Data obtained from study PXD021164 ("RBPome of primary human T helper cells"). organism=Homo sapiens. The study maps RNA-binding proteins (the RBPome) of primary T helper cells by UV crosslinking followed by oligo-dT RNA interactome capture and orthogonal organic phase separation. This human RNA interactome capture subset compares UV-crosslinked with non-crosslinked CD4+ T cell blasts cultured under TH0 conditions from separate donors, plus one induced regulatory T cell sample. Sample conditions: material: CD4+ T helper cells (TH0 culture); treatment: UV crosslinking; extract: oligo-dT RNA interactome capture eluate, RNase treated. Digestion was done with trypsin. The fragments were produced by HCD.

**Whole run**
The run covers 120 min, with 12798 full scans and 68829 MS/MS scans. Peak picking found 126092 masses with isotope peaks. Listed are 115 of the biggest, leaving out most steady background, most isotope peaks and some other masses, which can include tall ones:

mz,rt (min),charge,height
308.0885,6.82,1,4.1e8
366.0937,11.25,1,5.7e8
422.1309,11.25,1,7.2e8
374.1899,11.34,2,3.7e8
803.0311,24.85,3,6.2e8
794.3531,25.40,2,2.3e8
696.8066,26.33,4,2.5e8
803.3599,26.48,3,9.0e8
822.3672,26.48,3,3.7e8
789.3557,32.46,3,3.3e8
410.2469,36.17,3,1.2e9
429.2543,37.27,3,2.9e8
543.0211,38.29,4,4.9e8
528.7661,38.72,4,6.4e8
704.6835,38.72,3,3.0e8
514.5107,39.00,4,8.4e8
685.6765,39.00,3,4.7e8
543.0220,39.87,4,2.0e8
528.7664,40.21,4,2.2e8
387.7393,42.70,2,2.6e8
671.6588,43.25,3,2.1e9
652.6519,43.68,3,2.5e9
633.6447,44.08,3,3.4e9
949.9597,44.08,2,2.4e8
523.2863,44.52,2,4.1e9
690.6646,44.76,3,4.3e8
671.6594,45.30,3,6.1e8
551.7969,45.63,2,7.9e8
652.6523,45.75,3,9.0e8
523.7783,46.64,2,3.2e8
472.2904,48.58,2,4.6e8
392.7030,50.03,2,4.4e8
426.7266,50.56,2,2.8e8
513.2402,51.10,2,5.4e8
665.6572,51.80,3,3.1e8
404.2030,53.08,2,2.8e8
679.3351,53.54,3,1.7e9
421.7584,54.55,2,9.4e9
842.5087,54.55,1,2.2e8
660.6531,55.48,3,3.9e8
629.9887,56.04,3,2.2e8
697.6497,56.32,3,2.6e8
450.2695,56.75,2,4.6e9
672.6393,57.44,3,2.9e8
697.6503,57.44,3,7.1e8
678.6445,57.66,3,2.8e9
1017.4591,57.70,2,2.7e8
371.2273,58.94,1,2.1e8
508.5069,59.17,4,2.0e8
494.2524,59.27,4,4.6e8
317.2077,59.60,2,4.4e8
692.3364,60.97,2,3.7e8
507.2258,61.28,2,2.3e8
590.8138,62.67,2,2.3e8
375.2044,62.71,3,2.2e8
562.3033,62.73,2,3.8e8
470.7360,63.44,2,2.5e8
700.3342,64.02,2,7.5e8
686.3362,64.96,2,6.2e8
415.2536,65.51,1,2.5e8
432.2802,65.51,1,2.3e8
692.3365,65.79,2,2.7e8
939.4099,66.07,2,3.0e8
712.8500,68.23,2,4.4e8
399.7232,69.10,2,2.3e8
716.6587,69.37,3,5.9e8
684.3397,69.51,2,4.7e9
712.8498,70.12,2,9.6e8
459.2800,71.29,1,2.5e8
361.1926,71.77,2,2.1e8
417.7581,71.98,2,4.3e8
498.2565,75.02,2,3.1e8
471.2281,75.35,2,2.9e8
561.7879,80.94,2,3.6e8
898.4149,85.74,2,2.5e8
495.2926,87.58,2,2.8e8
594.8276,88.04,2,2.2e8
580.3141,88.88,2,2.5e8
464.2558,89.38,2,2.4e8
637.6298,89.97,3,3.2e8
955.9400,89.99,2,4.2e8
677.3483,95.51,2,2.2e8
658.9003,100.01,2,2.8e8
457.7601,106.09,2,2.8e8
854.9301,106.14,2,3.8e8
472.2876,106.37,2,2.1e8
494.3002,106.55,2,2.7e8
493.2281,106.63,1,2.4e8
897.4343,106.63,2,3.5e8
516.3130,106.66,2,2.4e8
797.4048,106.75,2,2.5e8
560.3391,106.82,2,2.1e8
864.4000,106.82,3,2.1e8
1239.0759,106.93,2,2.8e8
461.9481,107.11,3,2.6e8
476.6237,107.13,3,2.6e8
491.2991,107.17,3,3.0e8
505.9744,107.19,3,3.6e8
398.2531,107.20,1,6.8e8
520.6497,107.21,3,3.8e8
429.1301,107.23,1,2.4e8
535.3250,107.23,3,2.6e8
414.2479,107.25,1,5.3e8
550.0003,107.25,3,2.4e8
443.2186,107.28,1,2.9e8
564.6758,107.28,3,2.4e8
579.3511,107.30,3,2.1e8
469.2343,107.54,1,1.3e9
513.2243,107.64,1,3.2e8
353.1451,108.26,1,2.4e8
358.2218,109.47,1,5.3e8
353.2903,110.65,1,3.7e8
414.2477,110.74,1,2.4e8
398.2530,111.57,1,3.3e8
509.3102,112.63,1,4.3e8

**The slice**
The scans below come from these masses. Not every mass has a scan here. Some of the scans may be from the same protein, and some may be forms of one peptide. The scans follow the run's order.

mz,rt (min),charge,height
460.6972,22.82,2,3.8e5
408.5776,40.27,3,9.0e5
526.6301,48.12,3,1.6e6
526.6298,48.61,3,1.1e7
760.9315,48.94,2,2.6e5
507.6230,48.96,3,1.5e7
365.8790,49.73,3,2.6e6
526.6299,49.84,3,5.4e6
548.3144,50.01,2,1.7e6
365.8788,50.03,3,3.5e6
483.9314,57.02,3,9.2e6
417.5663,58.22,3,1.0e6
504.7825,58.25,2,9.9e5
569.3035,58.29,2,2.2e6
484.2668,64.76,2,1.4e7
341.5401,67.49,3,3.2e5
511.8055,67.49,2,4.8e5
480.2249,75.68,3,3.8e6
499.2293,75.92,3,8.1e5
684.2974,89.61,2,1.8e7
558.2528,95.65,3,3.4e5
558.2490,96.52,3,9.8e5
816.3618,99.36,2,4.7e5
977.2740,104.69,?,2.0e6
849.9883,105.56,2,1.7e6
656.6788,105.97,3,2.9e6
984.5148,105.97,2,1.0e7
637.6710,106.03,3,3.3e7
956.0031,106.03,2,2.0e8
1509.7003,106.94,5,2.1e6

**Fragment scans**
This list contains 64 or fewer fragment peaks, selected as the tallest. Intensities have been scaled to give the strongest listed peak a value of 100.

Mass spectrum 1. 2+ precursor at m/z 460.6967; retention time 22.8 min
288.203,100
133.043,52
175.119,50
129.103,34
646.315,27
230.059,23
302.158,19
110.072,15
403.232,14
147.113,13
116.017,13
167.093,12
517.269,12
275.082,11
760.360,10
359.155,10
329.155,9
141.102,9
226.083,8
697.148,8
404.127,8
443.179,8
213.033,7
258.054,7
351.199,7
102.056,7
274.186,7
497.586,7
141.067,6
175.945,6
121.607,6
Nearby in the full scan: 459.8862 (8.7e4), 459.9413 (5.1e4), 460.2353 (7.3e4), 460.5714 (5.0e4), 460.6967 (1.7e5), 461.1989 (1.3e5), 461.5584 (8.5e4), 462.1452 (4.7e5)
Fragment ions: 175.119 [y1 +R], 288.203 [y2 +I], 403.232 [y3 +D], 517.269 [y4 +N], 646.315 [y5 +E], 760.360 [y6 +N], 275.082 [b2 +C[Carbamidomethyl]N], 404.127 [b3 +E], 258.054 [b2-NH3], 133.043 [a1], 102.056 [Imm-E]
Suggested sequence: C[Carbamidomethyl]NENDIR
Assignment confidence: 0.99
From: CUGBP Elav-like family member 2 (CELF2, O95319)

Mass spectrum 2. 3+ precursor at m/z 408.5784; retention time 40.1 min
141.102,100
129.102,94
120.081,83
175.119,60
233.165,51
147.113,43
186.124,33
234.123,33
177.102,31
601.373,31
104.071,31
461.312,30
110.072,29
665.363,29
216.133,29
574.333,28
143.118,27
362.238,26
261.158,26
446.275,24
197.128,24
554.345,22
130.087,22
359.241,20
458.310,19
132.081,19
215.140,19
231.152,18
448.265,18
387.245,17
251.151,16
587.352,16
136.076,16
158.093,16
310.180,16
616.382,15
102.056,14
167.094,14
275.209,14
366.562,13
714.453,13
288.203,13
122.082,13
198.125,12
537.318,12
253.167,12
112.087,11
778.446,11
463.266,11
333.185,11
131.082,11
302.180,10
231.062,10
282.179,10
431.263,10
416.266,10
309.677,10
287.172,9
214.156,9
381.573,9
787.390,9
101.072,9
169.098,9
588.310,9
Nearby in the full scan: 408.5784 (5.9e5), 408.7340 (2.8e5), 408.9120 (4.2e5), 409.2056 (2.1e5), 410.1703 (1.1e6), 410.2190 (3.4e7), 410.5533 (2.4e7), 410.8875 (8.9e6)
Fragment ions: 147.113 [y1 +K], 275.209 [y2 +K], 362.238 [y3 +S], 461.312 [y4 +V], 665.363 [y6 +GM[Oxidation]], 333.185 [y6++], 778.446 [y7 +I], 463.266 [y8++ +F], 186.124 [b1 +[Carbamidomethyl]-K], 446.275 [b3 +LF], 616.382 [b5 +IG], 129.102 [y1-H2O], 130.087 [y1-NH3], 714.453 [y7-CH4SO], 431.263 [y8-CH4SO++], 282.179 [b2-NH3], 141.102 [b2-H2O++], 387.245 [prec-CH4SO+++], 120.081 [Imm-F]
Suggested sequence: [Carbamidomethyl]-KLFIGM[Oxidation]VSKK
Assignment confidence: 0.85
From: CUGBP Elav-like family member 2 (CELF2, O95319)

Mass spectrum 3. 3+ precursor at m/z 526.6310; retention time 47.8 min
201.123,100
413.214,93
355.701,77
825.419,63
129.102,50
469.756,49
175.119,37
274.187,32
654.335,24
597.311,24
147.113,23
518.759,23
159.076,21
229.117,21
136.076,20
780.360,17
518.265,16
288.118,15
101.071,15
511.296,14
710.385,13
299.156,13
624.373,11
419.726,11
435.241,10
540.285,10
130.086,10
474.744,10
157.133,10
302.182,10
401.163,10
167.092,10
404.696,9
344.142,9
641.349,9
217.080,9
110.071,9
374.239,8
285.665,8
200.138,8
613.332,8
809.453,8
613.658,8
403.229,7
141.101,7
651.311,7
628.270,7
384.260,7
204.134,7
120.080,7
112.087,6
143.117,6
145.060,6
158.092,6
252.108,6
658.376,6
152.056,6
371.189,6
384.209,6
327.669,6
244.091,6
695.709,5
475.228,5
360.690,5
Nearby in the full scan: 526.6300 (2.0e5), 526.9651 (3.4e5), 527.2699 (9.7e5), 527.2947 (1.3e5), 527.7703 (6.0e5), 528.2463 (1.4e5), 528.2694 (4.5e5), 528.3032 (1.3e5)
Fragment ions: no ion series assigned
Suggested sequence: unidentified

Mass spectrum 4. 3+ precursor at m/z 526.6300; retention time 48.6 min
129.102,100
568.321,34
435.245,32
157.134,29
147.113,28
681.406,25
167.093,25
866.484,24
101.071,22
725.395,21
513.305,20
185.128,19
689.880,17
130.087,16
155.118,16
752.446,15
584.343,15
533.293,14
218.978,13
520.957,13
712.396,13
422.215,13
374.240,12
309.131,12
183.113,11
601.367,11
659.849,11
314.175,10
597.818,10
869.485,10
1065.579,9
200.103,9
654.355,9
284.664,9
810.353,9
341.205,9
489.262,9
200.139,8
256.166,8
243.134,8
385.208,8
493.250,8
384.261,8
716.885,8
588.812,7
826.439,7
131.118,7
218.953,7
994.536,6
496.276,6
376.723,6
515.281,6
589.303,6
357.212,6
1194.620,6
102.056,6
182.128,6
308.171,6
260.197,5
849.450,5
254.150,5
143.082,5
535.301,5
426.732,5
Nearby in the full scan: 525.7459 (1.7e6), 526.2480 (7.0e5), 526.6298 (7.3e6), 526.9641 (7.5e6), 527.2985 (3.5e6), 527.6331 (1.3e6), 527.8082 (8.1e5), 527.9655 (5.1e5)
Fragment ions: 147.113 [y1 +K], 260.197 [y2 +I], 374.240 [y3 +N], 568.321 [y4 +H[Carbamidomethyl]], 284.664 [y4++], 681.406 [y5 +L], 341.205 [y5++], 752.446 [y6 +A], 376.723 [y6++], 866.484 [y7 +N], 994.536 [y8 +Q], 1065.579 [y9 +A], 533.293 [y9++], 1194.620 [y10 +E], 597.818 [y10++], 654.355 [y11++ +L], 689.880 [y12++ +A], 725.395 [y13++ +A], 200.139 [b2 +KA], 384.261 [b4 +AL], 513.305 [b5 +E], 584.343 [b6 +A], 712.396 [b7 +Q], 826.439 [b8 +N], 659.849 [b12++], 129.102 [y1-H2O], 130.087 [y1-NH3], 357.212 [y3-NH3], 849.450 [y7-NH3], 489.262 [y8-NH3++], 588.812 [y10-H2O++], 589.303 [y10-NH3++], 716.885 [y13-NH3++], 182.128 [b2-H2O], 183.113 [b2-NH3], 254.150 [b3-NH3], 496.276 [b5-NH3], 520.957 [prec-NH3+++], 143.082 [int(AA)], 157.134 [int(AL-CO)], 185.128 [int(AL)], 200.103 [int(AQ)], 243.134 [int(LE)], 256.166 [int(AAL)], 308.171 [int(LH[Carbamidomethyl])], 309.131 [int(H[Carbamidomethyl]N)], 385.208 [int(AALE)], 422.215 [int(LH[Carbamidomethyl]N)], 493.250 [int(NALH[Carbamidomethyl])], 535.301 [int(LH[Carbamidomethyl]NI)], 101.071 [Imm-Q], 102.056 [Imm-E]
Suggested sequence: KAALEAQNALH[Carbamidomethyl]NIK
Assignment confidence: 0.90
From: CUGBP Elav-like family member 2 (CELF2, O95319)

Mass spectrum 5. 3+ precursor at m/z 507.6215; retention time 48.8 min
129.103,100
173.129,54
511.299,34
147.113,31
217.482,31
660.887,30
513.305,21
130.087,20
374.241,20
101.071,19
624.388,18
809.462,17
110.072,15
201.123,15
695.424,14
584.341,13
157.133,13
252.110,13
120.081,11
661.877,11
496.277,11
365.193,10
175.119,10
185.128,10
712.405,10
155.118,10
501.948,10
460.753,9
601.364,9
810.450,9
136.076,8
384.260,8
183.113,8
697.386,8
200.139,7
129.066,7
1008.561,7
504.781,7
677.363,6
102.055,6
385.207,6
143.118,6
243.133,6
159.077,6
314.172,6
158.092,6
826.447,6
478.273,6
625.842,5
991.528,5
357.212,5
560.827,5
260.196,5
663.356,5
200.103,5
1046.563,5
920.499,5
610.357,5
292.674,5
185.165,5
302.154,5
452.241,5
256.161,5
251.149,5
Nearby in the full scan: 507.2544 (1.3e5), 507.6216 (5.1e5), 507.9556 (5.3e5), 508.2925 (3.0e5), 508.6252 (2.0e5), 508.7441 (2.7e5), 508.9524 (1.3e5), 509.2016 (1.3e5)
Against scan 4, this peptide measures about 57.03 Da lighter. Recurring here: scan 4's b4, b5, b6, b7, b8, y1, y2 and y3. Shifted by that mass: that scan's y4 to 511.299, y5 to 624.388, y6 to 695.424, y7 to 809.462, y9 to 1008.561.
Fragment ions: 147.113 [y1 +K], 260.196 [y2 +I], 374.241 [y3 +N], 511.299 [y4 +H], 624.388 [y5 +L], 695.424 [y6 +A], 809.462 [y7 +N], 1008.561 [y9 +AQ], 504.781 [y9++], 625.842 [y11++ +LE], 200.139 [b2 +KA], 384.260 [b4 +AL], 513.305 [b5 +E], 584.341 [b6 +A], 292.674 [b6++], 712.405 [b7 +Q], 826.447 [b8 +N], 129.103 [y1-H2O], 130.087 [y1-NH3], 357.212 [y3-NH3], 920.499 [y8-NH3], 460.753 [y8-NH3++], 991.528 [y9-NH3], 183.113 [b2-NH3], 496.277 [b5-NH3], 501.948 [prec-NH3+++], 314.172 [int(ALE)], 365.193 [int(LHN)], 385.207 [int(AALE)], 101.071 [Imm-Q], 102.055 [Imm-E], 110.072 [Imm-H]
Suggested sequence: KAALEAQNALHNIK
Assignment confidence: 0.99
From: CUGBP Elav-like family member 2 (CELF2, O95319)

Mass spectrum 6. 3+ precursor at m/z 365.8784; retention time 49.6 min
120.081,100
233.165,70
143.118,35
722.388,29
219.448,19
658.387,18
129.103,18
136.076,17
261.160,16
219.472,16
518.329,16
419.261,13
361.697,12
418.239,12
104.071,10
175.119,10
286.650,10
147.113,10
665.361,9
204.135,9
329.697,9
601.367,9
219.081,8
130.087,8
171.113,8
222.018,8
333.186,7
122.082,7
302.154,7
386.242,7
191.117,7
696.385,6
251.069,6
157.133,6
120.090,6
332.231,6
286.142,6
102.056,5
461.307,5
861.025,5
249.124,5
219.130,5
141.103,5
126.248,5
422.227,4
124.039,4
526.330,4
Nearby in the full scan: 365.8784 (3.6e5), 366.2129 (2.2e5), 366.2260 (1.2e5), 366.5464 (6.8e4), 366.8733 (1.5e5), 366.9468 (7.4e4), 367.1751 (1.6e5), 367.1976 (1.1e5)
Fragment ions: 147.113 [y1 +K], 332.231 [y2 +K[Carbamidomethyl]], 419.261 [y3 +S], 518.329 [y4 +V], 665.361 [y5 +M[Oxidation]], 333.186 [y5++], 722.388 [y6 +G], 361.697 [y6++], 418.239 [y7++ +I], 261.160 [b2 +LF], 129.103 [y1-H2O], 130.087 [y1-NH3], 601.367 [y5-CH4SO], 658.387 [y6-CH4SO], 329.697 [y6-CH4SO++], 386.242 [y7-CH4SO++], 233.165 [a2], 143.118 [int(IG-CO)], 171.113 [int(IG)], 120.081 [Imm-F]
Suggested sequence: LFIGM[Oxidation]VSK[Carbamidomethyl]K
Assignment confidence: 0.75
From: CUGBP Elav-like family member 2 (CELF2, O95319), if the peptide is right

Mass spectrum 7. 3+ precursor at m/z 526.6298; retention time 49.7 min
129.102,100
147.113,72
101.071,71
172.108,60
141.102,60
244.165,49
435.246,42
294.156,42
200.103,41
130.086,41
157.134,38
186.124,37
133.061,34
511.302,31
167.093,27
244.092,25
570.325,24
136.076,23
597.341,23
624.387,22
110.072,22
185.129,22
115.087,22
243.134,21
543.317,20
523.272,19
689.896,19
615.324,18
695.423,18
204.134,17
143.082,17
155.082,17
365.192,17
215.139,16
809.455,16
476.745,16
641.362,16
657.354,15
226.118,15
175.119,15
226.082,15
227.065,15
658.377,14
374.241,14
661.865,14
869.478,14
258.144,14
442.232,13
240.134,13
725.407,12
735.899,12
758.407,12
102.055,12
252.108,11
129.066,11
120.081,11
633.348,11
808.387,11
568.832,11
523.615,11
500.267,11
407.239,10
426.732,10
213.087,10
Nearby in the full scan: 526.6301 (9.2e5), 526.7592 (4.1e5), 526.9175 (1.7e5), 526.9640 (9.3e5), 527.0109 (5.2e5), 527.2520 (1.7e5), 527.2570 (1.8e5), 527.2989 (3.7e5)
Relative to scan 5, this peptide measures about 57.02 Da heavier. Recurring here: that scan's y1, y3, y4, y5, y6 and y7. Shifted by that mass: scan 5's b5 to 570.325, b6 to 641.362.
Fragment ions: 147.113 [y1 +K], 374.241 [y3 +NI], 511.302 [y4 +H], 624.387 [y5 +L], 695.423 [y6 +A], 809.455 [y7 +N], 186.124 [b1 +[Carbamidomethyl]-K], 570.325 [b5], 641.362 [b6 +A], 442.232 [b8++ +QN], 129.102 [y1-H2O], 130.086 [y1-NH3], 240.134 [b2-NH3], 120.081 [b2-H2O++], 365.192 [int(LHN)], 101.071 [Imm-Q], 102.055 [Imm-E], 110.072 [Imm-H]
Suggested sequence: [Carbamidomethyl]-KAALEAQNALHNIK
Assignment confidence: 0.50
Alternatives: K[Carbamidomethyl]AALEAQNALHNIK (prob. 0.15); KAALE[Carbamidomethyl]AQNALHNIK (prob. 0.05)
From: CUGBP Elav-like family member 2 (CELF2, O95319), if the peptide is right

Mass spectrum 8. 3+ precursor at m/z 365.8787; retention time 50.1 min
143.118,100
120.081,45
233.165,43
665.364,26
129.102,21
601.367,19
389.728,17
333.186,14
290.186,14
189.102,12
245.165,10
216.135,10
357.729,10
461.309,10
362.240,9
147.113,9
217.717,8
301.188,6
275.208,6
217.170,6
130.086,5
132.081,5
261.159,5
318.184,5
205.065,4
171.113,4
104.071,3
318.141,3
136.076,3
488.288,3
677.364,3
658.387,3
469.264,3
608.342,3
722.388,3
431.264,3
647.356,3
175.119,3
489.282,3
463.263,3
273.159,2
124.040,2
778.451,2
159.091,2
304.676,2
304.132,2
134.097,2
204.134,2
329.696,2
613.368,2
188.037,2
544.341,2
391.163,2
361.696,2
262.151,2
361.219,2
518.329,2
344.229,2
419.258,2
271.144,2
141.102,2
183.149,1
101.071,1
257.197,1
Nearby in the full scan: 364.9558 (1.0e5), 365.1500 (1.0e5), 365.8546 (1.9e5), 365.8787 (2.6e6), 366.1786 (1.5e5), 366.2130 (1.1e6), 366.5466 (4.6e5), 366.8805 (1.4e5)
Against scan 2, this peptide measures about 128.10 Da lighter. Shared peaks include that scan's y1, y2, y3, y4, y6, y6++, y7 and y8++. Moved by the same mass: that scan's b3 to 318.184 (b2 here), b5 to 488.288 (b4 here).
Fragment ions: 147.113 [y1 +K], 275.208 [y2 +K], 362.240 [y3 +S], 461.309 [y4 +V], 608.342 [y5 +M[Oxidation]], 304.676 [y5++], 665.364 [y6 +G], 333.186 [y6++], 778.451 [y7 +I], 389.728 [y7++], 463.263 [y8++ +F], 171.113 [b1 +[Carbamidomethyl]-L], 318.184 [b2 +F], 431.264 [b3 +I], 488.288 [b4 +G], 129.102 [y1-H2O], 130.086 [y1-NH3], 257.197 [y2-H2O], 344.229 [y3-H2O], 601.367 [y6-CH4SO], 647.356 [y6-H2O], 301.188 [y6-CH4SO++], 357.729 [y7-CH4SO++], 143.118 [a1], 290.186 [a2], 205.065 [int(GM[Oxidation])], 216.135 [int(SK)], 233.165 [int(FI-CO)], 261.159 [int(FI)], 304.132 [int(GM[Oxidation]V)], 391.163 [int(GM[Oxidation]VS)], 120.081 [Imm-F]
Suggested sequence: [Carbamidomethyl]-LFIGM[Oxidation]VSKK
Assignment confidence: 0.90
From: CUGBP Elav-like family member 2 (CELF2, O95319)

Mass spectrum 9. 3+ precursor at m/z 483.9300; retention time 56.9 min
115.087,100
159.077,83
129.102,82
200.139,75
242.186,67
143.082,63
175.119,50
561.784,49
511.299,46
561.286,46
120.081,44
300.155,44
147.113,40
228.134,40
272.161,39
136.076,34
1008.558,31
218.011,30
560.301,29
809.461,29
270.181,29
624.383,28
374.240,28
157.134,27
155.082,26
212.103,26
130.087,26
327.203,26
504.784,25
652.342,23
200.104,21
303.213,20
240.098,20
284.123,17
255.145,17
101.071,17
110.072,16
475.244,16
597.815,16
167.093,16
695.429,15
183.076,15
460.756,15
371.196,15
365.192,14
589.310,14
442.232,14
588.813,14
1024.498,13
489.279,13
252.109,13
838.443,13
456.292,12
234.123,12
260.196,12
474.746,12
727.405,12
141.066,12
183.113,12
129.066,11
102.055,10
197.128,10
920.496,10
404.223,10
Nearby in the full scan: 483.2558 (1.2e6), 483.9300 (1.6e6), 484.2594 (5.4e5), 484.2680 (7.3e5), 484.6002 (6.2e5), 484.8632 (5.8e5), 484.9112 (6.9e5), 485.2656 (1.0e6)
Against scan 5, this peptide measures about 71.07 Da lighter. Recurring here: that scan's y1, y2, y3, y4, y5, y7, y9 and y9++. Shifted by that mass: that scan's b5 to 442.232 (b4 here).
Fragment ions: 147.113 [y1 +K], 260.196 [y2 +I], 374.240 [y3 +N], 511.299 [y4 +H], 624.383 [y5 +L], 809.461 [y7 +NA], 1008.558 [y9 +AQ], 504.784 [y9++], 597.815 [y10++ +E[Carbamidomethyl]], 143.082 [b2 +AA], 442.232 [b4 +LE[Carbamidomethyl]], 652.342 [b12++], 129.102 [y1-H2O], 130.087 [y1-NH3], 242.186 [y2-H2O], 920.496 [y8-NH3], 460.756 [y8-NH3++], 588.813 [y10-H2O++], 115.087 [a2], 365.192 [int(LHN)], 101.071 [Imm-Q], 110.072 [Imm-H], 589.310 [y10-H2O++ isotope]
Suggested sequence: AALE[Carbamidomethyl]AQNALHNIK
Assignment confidence: 0.75
Alternatives: [Carbamidomethyl]-AALEAQNALHNIK (prob. 0.15)
From: CUGBP Elav-like family member 2 (CELF2, O95319)

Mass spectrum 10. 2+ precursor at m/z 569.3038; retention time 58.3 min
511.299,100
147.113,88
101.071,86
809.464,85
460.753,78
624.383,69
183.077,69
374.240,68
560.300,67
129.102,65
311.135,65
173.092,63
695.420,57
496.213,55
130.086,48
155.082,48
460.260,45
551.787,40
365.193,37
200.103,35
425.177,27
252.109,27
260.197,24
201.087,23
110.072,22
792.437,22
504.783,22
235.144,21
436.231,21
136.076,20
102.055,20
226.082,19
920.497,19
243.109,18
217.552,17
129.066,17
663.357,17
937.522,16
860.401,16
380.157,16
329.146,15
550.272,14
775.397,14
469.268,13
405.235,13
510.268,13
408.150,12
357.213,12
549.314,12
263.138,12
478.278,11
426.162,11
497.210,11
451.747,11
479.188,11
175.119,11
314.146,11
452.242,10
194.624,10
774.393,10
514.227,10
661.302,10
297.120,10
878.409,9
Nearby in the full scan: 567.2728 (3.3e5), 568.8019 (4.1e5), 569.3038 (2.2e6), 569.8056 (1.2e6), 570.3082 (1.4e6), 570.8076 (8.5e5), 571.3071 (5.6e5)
Compared with scan 5, this peptide measures about 383.25 Da lighter. Shared peaks include scan 5's y1, y2, y3, y4, y5, y6, y7 and y9++. Moved by the same mass: scan 5's b6 to 201.087 (b2 here), b7 to 329.146 (b3 here).
Fragment ions: 147.113 [y1 +K], 260.197 [y2 +I], 374.240 [y3 +N], 511.299 [y4 +H], 624.383 [y5 +L], 695.420 [y6 +A], 809.464 [y7 +N], 405.235 [y7++], 937.522 [y8 +Q], 469.268 [y8++], 504.783 [y9++ +A], 201.087 [b2 +EA], 329.146 [b3 +Q], 514.227 [b5 +NA], 878.409 [b8 +LHN], 129.102 [y1-H2O], 130.086 [y1-NH3], 357.213 [y3-NH3], 792.437 [y7-NH3], 920.497 [y8-NH3], 460.753 [y8-NH3++], 183.077 [b2-H2O], 311.135 [b3-H2O], 425.177 [b4-H2O], 426.162 [b4-NH3], 496.213 [b5-H2O], 860.401 [b8-H2O], 102.055 [a1], 173.092 [a2], 560.300 [prec-H2O++], 200.103 [int(AQ)], 243.109 [int(QN)], 252.109 [int(HN)], 314.146 [int(AQN)], 365.193 [int(LHN)], 436.231 [int(NALH)], 478.278 [int(LHNI)], 101.071 [Imm-Q], 110.072 [Imm-H]
Suggested sequence: EAQNALHNIK
Assignment confidence: 0.99
From: CUGBP Elav-like family member 2 (CELF2, O95319)

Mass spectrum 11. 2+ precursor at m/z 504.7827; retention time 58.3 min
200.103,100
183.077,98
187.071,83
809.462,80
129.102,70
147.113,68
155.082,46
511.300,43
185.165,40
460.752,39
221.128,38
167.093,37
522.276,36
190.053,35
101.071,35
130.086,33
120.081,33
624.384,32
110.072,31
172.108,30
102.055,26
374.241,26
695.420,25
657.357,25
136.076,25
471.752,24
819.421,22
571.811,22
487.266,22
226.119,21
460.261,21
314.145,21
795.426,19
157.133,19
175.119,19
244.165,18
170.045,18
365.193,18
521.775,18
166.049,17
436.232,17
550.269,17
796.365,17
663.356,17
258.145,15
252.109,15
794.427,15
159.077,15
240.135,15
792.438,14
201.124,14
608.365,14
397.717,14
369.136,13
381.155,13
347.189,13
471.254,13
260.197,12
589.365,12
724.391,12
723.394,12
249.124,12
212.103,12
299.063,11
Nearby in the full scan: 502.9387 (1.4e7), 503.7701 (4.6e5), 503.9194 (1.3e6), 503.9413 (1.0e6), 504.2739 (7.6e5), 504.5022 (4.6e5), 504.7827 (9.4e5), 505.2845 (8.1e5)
Compared with scan 10, this peptide measures about 129.04 Da lighter. Shared peaks include that scan's y1, y2, y3, y4, y5, y6 and y7. Shifted by that mass: scan 10's b3 to 200.103 (b2 here).
Fragment ions: 147.113 [y1 +K], 260.197 [y2 +I], 374.241 [y3 +N], 511.300 [y4 +H], 624.384 [y5 +L], 695.420 [y6 +A], 809.462 [y7 +N], 200.103 [b2 +AQ], 314.145 [b3 +N], 129.102 [y1-H2O], 130.086 [y1-NH3], 792.438 [y7-NH3], 460.752 [y8-NH3++], 183.077 [b2-NH3], 172.108 [a2], 365.193 [int(LHN)], 436.232 [int(NALH)], 101.071 [Imm-Q], 110.072 [Imm-H]
Suggested sequence: AQNALHNIK
Assignment confidence: 0.99
From: CUGBP Elav-like family member 2 (CELF2, O95319)

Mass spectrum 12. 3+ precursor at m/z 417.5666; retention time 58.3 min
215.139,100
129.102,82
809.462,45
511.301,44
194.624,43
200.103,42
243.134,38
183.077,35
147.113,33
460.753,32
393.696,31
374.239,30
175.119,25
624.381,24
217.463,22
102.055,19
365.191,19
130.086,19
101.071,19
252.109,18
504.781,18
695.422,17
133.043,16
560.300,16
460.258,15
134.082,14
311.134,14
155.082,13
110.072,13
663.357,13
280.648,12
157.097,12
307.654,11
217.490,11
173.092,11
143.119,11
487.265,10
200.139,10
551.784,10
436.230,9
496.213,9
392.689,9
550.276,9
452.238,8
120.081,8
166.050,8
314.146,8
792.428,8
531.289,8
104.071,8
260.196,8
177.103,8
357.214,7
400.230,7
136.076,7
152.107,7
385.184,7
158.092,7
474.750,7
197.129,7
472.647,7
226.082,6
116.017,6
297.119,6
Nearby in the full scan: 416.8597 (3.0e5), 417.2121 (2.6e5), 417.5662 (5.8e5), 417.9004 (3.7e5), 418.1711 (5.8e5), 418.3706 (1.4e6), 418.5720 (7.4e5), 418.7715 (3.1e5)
Compared with scan 10, this peptide measures about 113.08 Da heavier. Recurring here: scan 10's y1, y2, y3, y4, y5, y6, y7 and y9++.
Fragment ions: 147.113 [y1 +K], 260.196 [y2 +I], 374.239 [y3 +N], 511.301 [y4 +H], 624.381 [y5 +L], 695.422 [y6 +A], 809.462 [y7 +N], 504.781 [y9++ +AQ], 243.134 [b2 +LE], 129.102 [y1-H2O], 130.086 [y1-NH3], 357.214 [y3-NH3], 792.428 [y7-NH3], 460.753 [y8-NH3++], 560.300 [y10-H2O++], 215.139 [a2], 314.146 [int(AQN)], 365.191 [int(LHN)], 385.184 [int(AQNA)], 436.230 [int(NALH)], 101.071 [Imm-Q], 102.055 [Imm-E], 110.072 [Imm-H]
Suggested sequence: LEAQNALHNIK
Assignment confidence: 0.99
From: CUGBP Elav-like family member 2 (CELF2, O95319)

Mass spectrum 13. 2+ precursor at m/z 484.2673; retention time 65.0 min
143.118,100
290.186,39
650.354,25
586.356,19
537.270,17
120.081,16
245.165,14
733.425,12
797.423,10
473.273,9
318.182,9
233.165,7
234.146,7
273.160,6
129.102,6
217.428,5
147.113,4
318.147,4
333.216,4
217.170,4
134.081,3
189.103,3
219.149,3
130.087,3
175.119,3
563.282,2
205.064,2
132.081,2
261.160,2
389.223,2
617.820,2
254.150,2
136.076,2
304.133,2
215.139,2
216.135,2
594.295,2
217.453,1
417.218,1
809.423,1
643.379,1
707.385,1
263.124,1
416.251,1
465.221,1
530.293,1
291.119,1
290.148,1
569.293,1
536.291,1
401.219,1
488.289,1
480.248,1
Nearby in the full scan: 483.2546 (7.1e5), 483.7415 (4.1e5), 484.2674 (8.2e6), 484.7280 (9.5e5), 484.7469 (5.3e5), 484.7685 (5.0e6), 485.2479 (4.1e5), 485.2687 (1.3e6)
Relative to scan 8, the neutral mass is about 128.09 Da lighter. Shared peaks include that scan's b2, b4 and y1. Shifted by that mass: that scan's y3 to 234.146 (y2 here), y4 to 333.216 (y3 here), y5 to 480.248 (y4 here), y6 to 537.270 (y5 here), y7 to 650.354 (y6 here).
Fragment ions: 147.113 [y1 +K], 234.146 [y2 +S], 333.216 [y3 +V], 480.248 [y4 +M[Oxidation]], 537.270 [y5 +G], 650.354 [y6 +I], 797.423 [y7 +F], 318.182 [b2 +[Carbamidomethyl]-LF], 488.289 [b4 +IG], 129.102 [y1-H2O], 130.087 [y1-NH3], 216.135 [y2-H2O], 416.251 [y4-CH4SO], 473.273 [y5-CH4SO], 586.356 [y6-CH4SO], 733.425 [y7-CH4SO], 143.118 [a1], 290.186 [a2], 205.064 [int(GM[Oxidation])], 233.165 [int(FI-CO)], 261.160 [int(FI)], 304.133 [int(GM[Oxidation]V)], 318.147 [int(IGM[Oxidation])], 417.218 [int(IGM[Oxidation]V)], 120.081 [Imm-F]
Suggested sequence: [Carbamidomethyl]-LFIGM[Oxidation]VSK
Assignment confidence: 0.90
From: CUGBP Elav-like family member 2 (CELF2, O95319)

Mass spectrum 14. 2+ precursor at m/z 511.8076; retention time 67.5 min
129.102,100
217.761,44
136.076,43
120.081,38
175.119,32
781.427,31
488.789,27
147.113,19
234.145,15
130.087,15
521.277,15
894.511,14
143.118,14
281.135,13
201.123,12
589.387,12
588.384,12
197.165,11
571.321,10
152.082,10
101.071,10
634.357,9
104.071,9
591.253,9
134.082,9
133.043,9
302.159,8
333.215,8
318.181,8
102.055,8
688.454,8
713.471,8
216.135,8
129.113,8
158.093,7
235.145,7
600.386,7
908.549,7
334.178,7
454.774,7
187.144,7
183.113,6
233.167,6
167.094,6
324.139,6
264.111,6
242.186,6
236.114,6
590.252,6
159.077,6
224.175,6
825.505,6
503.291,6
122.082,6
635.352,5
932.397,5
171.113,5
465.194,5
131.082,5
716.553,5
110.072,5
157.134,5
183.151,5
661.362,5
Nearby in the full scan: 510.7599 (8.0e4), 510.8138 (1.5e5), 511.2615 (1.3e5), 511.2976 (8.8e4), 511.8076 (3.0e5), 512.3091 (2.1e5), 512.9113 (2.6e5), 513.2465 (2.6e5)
Compared with scan 13, the neutral mass is about 55.08 Da heavier. Shared peaks include that scan's y1, y2 and y3.
Fragment ions: 147.113 [y1 +K], 234.145 [y2 +S], 333.215 [y3 +V], 521.277 [y5 +GM], 634.357 [y6 +I], 781.427 [y7 +F], 894.511 [y8 +L], 242.186 [b2 +KL], 129.102 [y1-H2O], 130.087 [y1-NH3], 216.135 [y2-H2O], 224.175 [b2-H2O], 503.291 [prec-NH3++], 318.181 [int(FIG)], 120.081 [Imm-F]
Suggested sequence: KLFIGMVSK
Assignment confidence: 0.99
From: CUGBP Elav-like family member 2 (CELF2, O95319)

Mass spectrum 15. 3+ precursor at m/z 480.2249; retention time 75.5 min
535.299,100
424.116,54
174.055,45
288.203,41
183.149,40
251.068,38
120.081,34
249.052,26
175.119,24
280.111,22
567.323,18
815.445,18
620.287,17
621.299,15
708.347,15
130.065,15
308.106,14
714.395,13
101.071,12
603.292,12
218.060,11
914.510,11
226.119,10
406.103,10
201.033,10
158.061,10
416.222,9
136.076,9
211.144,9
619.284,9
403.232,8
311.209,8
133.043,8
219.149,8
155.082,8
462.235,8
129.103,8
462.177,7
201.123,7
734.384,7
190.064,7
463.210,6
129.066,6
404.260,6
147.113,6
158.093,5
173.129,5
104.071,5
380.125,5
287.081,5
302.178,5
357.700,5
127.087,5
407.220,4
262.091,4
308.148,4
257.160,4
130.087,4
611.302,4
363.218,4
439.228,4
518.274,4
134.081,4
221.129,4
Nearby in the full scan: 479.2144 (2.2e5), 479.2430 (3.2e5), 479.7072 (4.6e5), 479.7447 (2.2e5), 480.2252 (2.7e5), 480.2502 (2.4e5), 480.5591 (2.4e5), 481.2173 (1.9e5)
Fragment ions: 147.113 [y1 +K], 404.260 [y3 +TR], 567.323 [y4 +Y], 714.395 [y5 +F], 357.700 [y5++], 815.445 [y6 +T], 914.510 [y7 +V], 611.302 [y9++ +C[Carbamidomethyl]F], 218.060 [b2 +GC[Carbamidomethyl]], 129.103 [y1-H2O], 130.087 [y1-NH3], 190.064 [a2], 120.081 [Imm-F], 133.043 [Imm-C(cam)], 136.076 [Imm-Y]
Suggested sequence: GC[Carbamidomethyl]C[Carbamidomethyl]FVTFYTRK
Assignment confidence: 0.99
From: CUGBP Elav-like family member 2 (CELF2, O95319) (or a close relative)

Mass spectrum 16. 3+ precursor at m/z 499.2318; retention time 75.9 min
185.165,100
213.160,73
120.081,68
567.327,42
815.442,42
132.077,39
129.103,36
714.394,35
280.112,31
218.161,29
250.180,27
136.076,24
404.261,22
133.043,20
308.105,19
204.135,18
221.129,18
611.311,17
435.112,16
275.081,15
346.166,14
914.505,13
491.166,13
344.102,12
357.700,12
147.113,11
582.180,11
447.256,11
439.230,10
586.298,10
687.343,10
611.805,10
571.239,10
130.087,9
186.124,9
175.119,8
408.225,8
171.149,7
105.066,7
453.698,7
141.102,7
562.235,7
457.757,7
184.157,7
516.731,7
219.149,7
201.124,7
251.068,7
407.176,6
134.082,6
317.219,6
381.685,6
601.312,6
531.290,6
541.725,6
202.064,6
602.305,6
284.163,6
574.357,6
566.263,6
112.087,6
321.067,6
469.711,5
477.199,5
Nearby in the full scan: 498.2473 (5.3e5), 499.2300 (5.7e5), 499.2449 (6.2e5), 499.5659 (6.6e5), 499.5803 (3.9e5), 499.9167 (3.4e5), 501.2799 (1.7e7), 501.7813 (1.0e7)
Compared with scan 15, the neutral mass is about 57.02 Da heavier. Recurring here: that scan's y1, y3, y4, y5, y5++, y6, y7 and y9++. Moved by the same mass: scan 15's b2 to 275.081.
Fragment ions: 147.113 [y1 +K], 404.261 [y3 +TR], 567.327 [y4 +Y], 284.163 [y4++], 714.394 [y5 +F], 357.700 [y5++], 815.442 [y6 +T], 408.225 [y6++], 914.505 [y7 +V], 457.757 [y7++], 531.290 [y8++ +F], 611.311 [y9++ +C[Carbamidomethyl]], 275.081 [b2 +[Carbamidomethyl]-GC[Carbamidomethyl]], 435.112 [b3 +C[Carbamidomethyl]], 582.180 [b4 +F], 129.103 [y1-H2O], 130.087 [y1-NH3], 602.305 [y9-H2O++], 407.176 [int(C[Carbamidomethyl]FV)], 112.087 [Imm-R-NH3], 120.081 [Imm-F], 133.043 [Imm-C(cam)], 136.076 [Imm-Y]
Suggested sequence: [Carbamidomethyl]-GC[Carbamidomethyl]C[Carbamidomethyl]FVTFYTRK
Assignment confidence: 0.90
From: CUGBP Elav-like family member 2 (CELF2, O95319) (or a close relative)

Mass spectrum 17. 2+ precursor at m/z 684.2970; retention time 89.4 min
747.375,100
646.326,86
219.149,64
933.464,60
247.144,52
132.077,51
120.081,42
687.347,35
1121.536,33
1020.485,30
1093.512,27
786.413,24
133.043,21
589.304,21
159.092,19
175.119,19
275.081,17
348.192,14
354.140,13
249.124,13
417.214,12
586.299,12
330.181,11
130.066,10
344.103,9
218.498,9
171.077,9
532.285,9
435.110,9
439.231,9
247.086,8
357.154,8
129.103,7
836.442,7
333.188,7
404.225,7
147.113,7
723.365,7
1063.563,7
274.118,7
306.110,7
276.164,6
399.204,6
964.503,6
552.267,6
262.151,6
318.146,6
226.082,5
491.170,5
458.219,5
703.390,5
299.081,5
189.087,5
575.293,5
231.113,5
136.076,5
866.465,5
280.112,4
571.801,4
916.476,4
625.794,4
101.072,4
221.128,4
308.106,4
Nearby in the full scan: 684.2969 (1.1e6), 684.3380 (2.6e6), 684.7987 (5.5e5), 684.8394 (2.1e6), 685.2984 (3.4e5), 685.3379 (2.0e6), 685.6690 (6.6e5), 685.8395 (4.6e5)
Against scan 16, this peptide measures about 128.09 Da lighter. The peaks in common include that scan's b2 and b3. Moved by the same mass: scan 16's y3 to 276.164 (y2 here), y4 to 439.231 (y3 here), y5 to 586.299 (y4 here), y6 to 687.347 (y5 here), y7 to 786.413 (y6 here).
Fragment ions: 175.119 [y1 +R], 276.164 [y2 +T], 439.231 [y3 +Y], 586.299 [y4 +F], 687.347 [y5 +T], 786.413 [y6 +V], 1093.512 [y8 +C[Carbamidomethyl]F], 275.081 [b2 +[Carbamidomethyl]-GC[Carbamidomethyl]], 435.110 [b3 +C[Carbamidomethyl]], 247.086 [a2], 330.181 [int(FVT-H2O)], 348.192 [int(FVT)], 120.081 [Imm-F], 133.043 [Imm-C(cam)], 136.076 [Imm-Y]
Suggested sequence: [Carbamidomethyl]-GC[Carbamidomethyl]C[Carbamidomethyl]FVTFYTR
Assignment confidence: 0.85
From: CUGBP Elav-like family member 2 (CELF2, O95319) (or a close relative)

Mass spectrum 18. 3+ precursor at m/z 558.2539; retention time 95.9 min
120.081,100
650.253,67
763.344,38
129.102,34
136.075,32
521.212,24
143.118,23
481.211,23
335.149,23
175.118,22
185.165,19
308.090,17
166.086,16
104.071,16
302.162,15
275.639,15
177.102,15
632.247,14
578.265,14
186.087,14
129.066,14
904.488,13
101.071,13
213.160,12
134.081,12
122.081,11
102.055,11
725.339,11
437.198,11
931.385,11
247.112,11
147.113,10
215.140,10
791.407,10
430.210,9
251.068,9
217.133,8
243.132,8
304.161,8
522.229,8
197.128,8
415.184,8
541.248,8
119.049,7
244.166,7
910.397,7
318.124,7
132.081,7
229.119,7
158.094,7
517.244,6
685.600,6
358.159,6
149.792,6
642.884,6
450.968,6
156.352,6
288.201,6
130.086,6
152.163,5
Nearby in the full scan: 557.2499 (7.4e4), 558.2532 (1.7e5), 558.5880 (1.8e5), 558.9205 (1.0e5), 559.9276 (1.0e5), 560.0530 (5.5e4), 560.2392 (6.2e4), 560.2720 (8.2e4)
Fragment ions: 175.118 [y1 +R], 335.149 [y2 +C[Carbamidomethyl]], 521.212 [y3 +E[Carbamidomethyl]], 650.253 [y4 +E], 763.344 [y5 +I], 247.112 [b2 +VM[Oxidation]], 481.211 [b4 +FS], 578.265 [b5 +P], 725.339 [b6 +F], 910.397 [b8 +GQ], 158.094 [y1-NH3], 318.124 [y2-NH3], 632.247 [y4-H2O], 437.198 [y6-H2O++], 931.385 [y7-NH3], 186.087 [int(GQ)], 215.140 [int(IE-CO)], 243.132 [int(IE)], 430.210 [int(PFGQ)], 101.071 [Imm-Q], 102.055 [Imm-E], 120.081 [Imm-F]
Suggested sequence: VM[Oxidation]FSPFGQIEE[Carbamidomethyl]C[Carbamidomethyl]R
Assignment confidence: 0.75
From: CUGBP Elav-like family member 2 (CELF2, O95319), if the peptide is right

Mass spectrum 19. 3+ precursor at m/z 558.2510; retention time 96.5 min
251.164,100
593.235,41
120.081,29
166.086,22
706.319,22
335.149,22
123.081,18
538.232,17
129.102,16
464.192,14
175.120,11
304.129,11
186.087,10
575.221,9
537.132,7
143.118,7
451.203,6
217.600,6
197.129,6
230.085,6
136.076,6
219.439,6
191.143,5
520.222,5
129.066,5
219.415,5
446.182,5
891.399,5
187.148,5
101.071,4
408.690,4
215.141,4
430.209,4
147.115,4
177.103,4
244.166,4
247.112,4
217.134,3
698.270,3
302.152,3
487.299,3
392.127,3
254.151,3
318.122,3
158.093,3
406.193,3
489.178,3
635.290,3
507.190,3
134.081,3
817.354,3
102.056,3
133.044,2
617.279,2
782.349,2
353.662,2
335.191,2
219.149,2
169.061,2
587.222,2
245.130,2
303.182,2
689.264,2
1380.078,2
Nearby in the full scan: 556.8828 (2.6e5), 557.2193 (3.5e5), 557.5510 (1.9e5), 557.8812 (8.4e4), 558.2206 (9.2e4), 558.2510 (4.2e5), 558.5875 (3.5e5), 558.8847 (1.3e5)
Fragment ions: 175.120 [y1 +R], 335.149 [y2 +C[Carbamidomethyl]], 464.192 [y3 +E], 593.235 [y4 +E], 706.319 [y5 +I], 353.662 [y5++], 891.399 [y7 +GQ], 304.129 [b2 +[Carbamidomethyl]-VM[Oxidation]], 451.203 [b3 +F], 538.232 [b4 +S], 635.290 [b5 +P], 782.349 [b6 +F], 158.093 [y1-NH3], 318.122 [y2-NH3], 446.182 [y3-H2O], 575.221 [y4-H2O], 817.354 [y6-NH3], 408.690 [y6-H2O++], 520.222 [b4-H2O], 617.279 [b5-H2O], 129.102 [a1], 186.087 [int(GQ)], 217.134 [int(PF-CO)], 245.130 [int(PF)], 302.152 [int(PFG)], 430.209 [int(PFGQ)], 101.071 [Imm-Q], 102.056 [Imm-E], 120.081 [Imm-F], 133.044 [Imm-C(cam)]
Suggested sequence: [Carbamidomethyl]-VM[Oxidation]FSPFGQIEEC[Carbamidomethyl]R
Assignment confidence: 0.70
From: CUGBP Elav-like family member 2 (CELF2, O95319), if the peptide is right

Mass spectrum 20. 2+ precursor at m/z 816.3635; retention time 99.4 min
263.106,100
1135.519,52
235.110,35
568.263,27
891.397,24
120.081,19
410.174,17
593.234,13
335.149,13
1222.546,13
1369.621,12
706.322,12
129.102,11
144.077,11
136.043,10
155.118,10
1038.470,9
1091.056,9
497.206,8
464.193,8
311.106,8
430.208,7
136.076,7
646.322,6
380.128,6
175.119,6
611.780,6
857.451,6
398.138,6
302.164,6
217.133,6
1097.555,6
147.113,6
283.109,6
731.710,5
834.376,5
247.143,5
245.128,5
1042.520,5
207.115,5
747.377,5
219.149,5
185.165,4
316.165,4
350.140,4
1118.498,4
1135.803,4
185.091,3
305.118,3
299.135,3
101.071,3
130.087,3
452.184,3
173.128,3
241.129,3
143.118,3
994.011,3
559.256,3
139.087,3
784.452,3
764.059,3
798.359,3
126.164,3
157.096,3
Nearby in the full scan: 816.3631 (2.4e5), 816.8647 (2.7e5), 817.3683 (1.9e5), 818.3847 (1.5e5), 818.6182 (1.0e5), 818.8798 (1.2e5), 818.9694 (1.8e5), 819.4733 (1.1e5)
Fragment ions: 175.119 [y1 +R], 335.149 [y2 +C[Carbamidomethyl]], 464.193 [y3 +E], 593.234 [y4 +E], 706.322 [y5 +I], 834.376 [y6 +Q], 891.397 [y7 +G], 1038.470 [y8 +F], 1135.519 [y9 +P], 568.263 [y9++], 1222.546 [y10 +S], 611.780 [y10++], 1369.621 [y11 +F], 263.106 [b2 +VM[Dioxidation]], 410.174 [b3 +F], 497.206 [b4 +S], 1118.498 [y9-NH3], 559.256 [y9-H2O++], 235.110 [a2], 157.096 [int(SP-CO)], 185.091 [int(SP)], 217.133 [int(PF-CO)], 245.128 [int(PF)], 283.109 [int(M[Dioxidation]F-CO)], 311.106 [int(M[Dioxidation]F)], 380.128 [int(M[Dioxidation]FS-H2O)], 398.138 [int(M[Dioxidation]FS)], 430.208 [int(PFGQ)], 101.071 [Imm-Q], 120.081 [Imm-F]
Suggested sequence: VM[Dioxidation]FSPFGQIEEC[Carbamidomethyl]R
Assignment confidence: 0.85
From: CUGBP Elav-like family member 2 (CELF2, O95319)

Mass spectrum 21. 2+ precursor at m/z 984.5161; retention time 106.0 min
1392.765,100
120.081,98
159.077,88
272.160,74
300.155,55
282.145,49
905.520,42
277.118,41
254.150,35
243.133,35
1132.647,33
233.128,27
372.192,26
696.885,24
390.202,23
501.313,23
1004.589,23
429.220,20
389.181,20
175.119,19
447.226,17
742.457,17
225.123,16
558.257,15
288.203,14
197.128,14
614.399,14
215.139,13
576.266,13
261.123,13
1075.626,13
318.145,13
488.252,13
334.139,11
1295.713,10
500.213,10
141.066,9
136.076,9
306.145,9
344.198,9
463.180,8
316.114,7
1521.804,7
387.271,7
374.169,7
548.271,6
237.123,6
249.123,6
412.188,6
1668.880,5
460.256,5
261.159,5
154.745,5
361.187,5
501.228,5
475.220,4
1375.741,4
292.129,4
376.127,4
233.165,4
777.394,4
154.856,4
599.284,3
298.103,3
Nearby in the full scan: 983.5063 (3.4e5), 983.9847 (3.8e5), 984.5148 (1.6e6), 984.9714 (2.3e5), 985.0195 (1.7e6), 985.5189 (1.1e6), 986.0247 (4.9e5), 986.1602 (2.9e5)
Fragment ions: 175.119 [y1 +R], 288.203 [y2 +L], 387.271 [y3 +V], 501.313 [y4 +N], 614.399 [y5 +I], 742.457 [y6 +Q], 905.520 [y7 +Y], 1004.589 [y8 +V], 1075.626 [y9 +A], 1132.647 [y10 +G], 1295.713 [y11 +Y], 1392.765 [y12 +P], 696.885 [y12++], 1521.804 [y13 +E], 1668.880 [y14 +F], 300.155 [b2 +E[Carbamidomethyl]L], 447.226 [b3 +F], 576.266 [b4 +E], 1375.741 [y12-NH3], 282.145 [b2-H2O], 558.257 [b4-H2O], 159.077 [a1], 272.160 [a2], 548.271 [a4], 233.128 [int(PY-CO)], 233.165 [int(LF-CO)], 249.123 [int(FE-CO)], 261.123 [int(PY)], 261.159 [int(LF)], 277.118 [int(FE)], 292.129 [int(YQ)], 318.145 [int(PYG)], 372.192 [int(LFE-H2O)], 374.169 [int(FEP)], 389.181 [int(PYGA)], 390.202 [int(LFE)], 488.252 [int(PYGAV)], 120.081 [Imm-F], 136.076 [Imm-Y]
Suggested sequence: E[Carbamidomethyl]LFEPYGAVYQINVLR
Assignment confidence: 0.55
Alternatives: [Carbamidomethyl]-ELFEPYGAVYQINVLR (prob. 0.15)
From: CUGBP Elav-like family member 2 (CELF2, O95319), if the peptide is right

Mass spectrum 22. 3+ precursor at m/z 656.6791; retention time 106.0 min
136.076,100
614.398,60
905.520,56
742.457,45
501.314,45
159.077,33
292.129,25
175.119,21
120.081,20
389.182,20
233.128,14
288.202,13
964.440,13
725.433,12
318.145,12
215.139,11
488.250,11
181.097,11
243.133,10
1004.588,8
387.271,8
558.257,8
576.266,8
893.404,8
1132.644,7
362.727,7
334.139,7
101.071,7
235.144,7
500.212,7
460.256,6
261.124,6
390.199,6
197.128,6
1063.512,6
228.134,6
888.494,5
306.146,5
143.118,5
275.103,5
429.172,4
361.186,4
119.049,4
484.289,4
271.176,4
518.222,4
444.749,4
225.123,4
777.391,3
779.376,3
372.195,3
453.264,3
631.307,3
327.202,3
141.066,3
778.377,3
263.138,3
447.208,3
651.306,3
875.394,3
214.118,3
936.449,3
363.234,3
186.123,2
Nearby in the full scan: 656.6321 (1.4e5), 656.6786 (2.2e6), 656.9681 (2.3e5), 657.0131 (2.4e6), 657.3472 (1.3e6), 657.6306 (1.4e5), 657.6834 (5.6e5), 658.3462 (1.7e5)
Fragment ions: 175.119 [y1 +R], 288.202 [y2 +L], 387.271 [y3 +V], 501.314 [y4 +N], 614.398 [y5 +I], 742.457 [y6 +Q], 905.520 [y7 +Y], 453.264 [y7++], 1004.588 [y8 +V], 1132.644 [y10 +GA], 243.133 [b2 +EL], 390.199 [b3 +F], 576.266 [b4 +E[Carbamidomethyl]], 893.404 [b7 +PYG], 964.440 [b8 +A], 1063.512 [b9 +V], 271.176 [y2-NH3], 484.289 [y4-NH3], 725.433 [y6-NH3], 888.494 [y7-NH3], 444.749 [y7-NH3++], 225.123 [b2-H2O], 372.195 [b3-H2O], 558.257 [b4-H2O], 875.394 [b7-H2O], 215.139 [a2], 936.449 [a8], 186.123 [int(NV-CO)], 214.118 [int(NV)], 228.134 [int(IN)], 233.128 [int(PY-CO)], 235.144 [int(VY-CO)], 261.124 [int(PY)], 263.138 [int(VY)], 292.129 [int(YQ)], 306.146 [int(FE[Carbamidomethyl]-CO)], 318.145 [int(PYG)], 327.202 [int(INV)], 334.139 [int(FE[Carbamidomethyl])], 389.182 [int(PYGA)], 488.250 [int(PYGAV)], 101.071 [Imm-Q], 120.081 [Imm-F], 136.076 [Imm-Y]
Suggested sequence: ELFE[Carbamidomethyl]PYGAVYQINVLR
Assignment confidence: 0.90
From: CUGBP Elav-like family member 2 (CELF2, O95319)

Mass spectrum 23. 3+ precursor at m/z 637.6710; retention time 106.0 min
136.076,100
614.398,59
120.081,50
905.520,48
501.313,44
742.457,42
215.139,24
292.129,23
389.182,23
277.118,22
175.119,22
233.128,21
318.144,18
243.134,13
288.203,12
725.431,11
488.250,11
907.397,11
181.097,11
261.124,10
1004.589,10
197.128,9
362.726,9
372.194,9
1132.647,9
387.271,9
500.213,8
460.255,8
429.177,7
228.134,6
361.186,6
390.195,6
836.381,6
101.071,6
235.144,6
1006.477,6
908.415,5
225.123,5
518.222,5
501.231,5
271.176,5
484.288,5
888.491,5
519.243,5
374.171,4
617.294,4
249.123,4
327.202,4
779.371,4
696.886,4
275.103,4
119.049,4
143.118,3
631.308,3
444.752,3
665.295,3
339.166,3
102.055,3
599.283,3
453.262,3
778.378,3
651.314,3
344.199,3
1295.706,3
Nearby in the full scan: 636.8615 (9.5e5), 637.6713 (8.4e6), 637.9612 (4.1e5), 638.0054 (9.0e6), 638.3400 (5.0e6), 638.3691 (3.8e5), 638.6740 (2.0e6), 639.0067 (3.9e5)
Against scan 22, the neutral mass is about 57.02 Da lighter. Recurring here: scan 22's y3, y4, y5, y6, y7, y7++, y8 and y10. Moved by the same mass: that scan's b4 to 519.243, b7 to 836.381.
Fragment ions: 175.119 [y1 +R], 288.203 [y2 +L], 387.271 [y3 +V], 501.313 [y4 +N], 614.398 [y5 +I], 742.457 [y6 +Q], 905.520 [y7 +Y], 453.262 [y7++], 1004.589 [y8 +V], 1132.647 [y10 +GA], 1295.706 [y11 +Y], 696.886 [y12++ +P], 243.134 [b2 +EL], 519.243 [b4 +FE], 836.381 [b7 +PYG], 271.176 [y2-NH3], 484.288 [y4-NH3], 725.431 [y6-NH3], 888.491 [y7-NH3], 444.752 [y7-NH3++], 225.123 [b2-H2O], 372.194 [b3-H2O], 501.231 [b4-H2O], 102.055 [a1], 215.139 [a2], 228.134 [int(IN)], 233.128 [int(PY-CO)], 249.123 [int(FE-CO)], 261.124 [int(PY)], 277.118 [int(FE)], 292.129 [int(YQ)], 318.144 [int(PYG)], 327.202 [int(INV)], 374.171 [int(FEP)], 389.182 [int(PYGA)], 488.250 [int(PYGAV)], 651.314 [int(PYGAVY)], 101.071 [Imm-Q], 120.081 [Imm-F], 136.076 [Imm-Y]
Suggested sequence: ELFEPYGAVYQINVLR
Assignment confidence: 0.99
From: CUGBP Elav-like family member 2 (CELF2, O95319)

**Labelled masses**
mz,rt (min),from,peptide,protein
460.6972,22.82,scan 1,C[Carbamidomethyl]NENDIR,CELF2
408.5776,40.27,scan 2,[Carbamidomethyl]-KLFIGM[Oxidation]VSKK,CELF2
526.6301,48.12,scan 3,unlabelled,-
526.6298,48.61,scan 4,KAALEAQNALH[Carbamidomethyl]NIK,CELF2
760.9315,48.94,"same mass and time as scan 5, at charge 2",KAALEAQNALHNIK,CELF2
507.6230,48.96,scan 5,KAALEAQNALHNIK,CELF2
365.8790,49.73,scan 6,LFIGM[Oxidation]VSK[Carbamidomethyl]K (uncertain),"CELF2, if the peptide is right"
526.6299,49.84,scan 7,[Carbamidomethyl]-KAALEAQNALHNIK (uncertain),"CELF2, if the peptide is right"
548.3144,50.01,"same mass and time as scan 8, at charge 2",[Carbamidomethyl]-LFIGM[Oxidation]VSKK,CELF2
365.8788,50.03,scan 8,[Carbamidomethyl]-LFIGM[Oxidation]VSKK,CELF2
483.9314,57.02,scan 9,AALE[Carbamidomethyl]AQNALHNIK (site uncertain),CELF2
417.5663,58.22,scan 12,LEAQNALHNIK,CELF2
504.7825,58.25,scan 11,AQNALHNIK,CELF2
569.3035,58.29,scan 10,EAQNALHNIK,CELF2
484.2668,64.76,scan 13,[Carbamidomethyl]-LFIGM[Oxidation]VSK,CELF2
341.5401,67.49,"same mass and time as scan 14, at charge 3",KLFIGMVSK,CELF2
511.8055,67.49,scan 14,KLFIGMVSK,CELF2
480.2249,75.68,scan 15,GC[Carbamidomethyl]C[Carbamidomethyl]FVTFYTRK,CELF2 (or a close relative)
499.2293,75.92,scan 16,[Carbamidomethyl]-GC[Carbamidomethyl]C[Carbamidomethyl]FVTFYTRK,CELF2 (or a close relative)
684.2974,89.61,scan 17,[Carbamidomethyl]-GC[Carbamidomethyl]C[Carbamidomethyl]FVTFYTR,CELF2 (or a close relative)
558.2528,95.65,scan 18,VM[Oxidation]FSPFGQIEE[Carbamidomethyl]C[Carbamidomethyl]R (uncertain),"CELF2, if the peptide is right"
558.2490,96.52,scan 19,[Carbamidomethyl]-VM[Oxidation]FSPFGQIEEC[Carbamidomethyl]R (uncertain),"CELF2, if the peptide is right"
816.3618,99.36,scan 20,VM[Dioxidation]FSPFGQIEEC[Carbamidomethyl]R,CELF2
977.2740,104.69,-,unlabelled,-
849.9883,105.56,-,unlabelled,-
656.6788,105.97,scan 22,ELFE[Carbamidomethyl]PYGAVYQINVLR,CELF2
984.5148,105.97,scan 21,E[Carbamidomethyl]LFEPYGAVYQINVLR (uncertain),"CELF2, if the peptide is right"
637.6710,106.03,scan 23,ELFEPYGAVYQINVLR,CELF2
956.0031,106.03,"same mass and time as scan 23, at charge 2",ELFEPYGAVYQINVLR,CELF2
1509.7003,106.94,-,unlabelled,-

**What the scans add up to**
- Scans 1, 2, 4, 5, 8, 9, 10, 11, 12, 13, 14, 15, 16, 17, 20, 22 and 23: 14 peptides of CUGBP Elav-like family member 2 (CELF2, O95319). These scans cover residues 58-73, 84-107 and 133-162 of its 508 residues. 2 of the peptides could also come from a close relative. Scans 6, 7, 18, 19 and 21 may belong here too.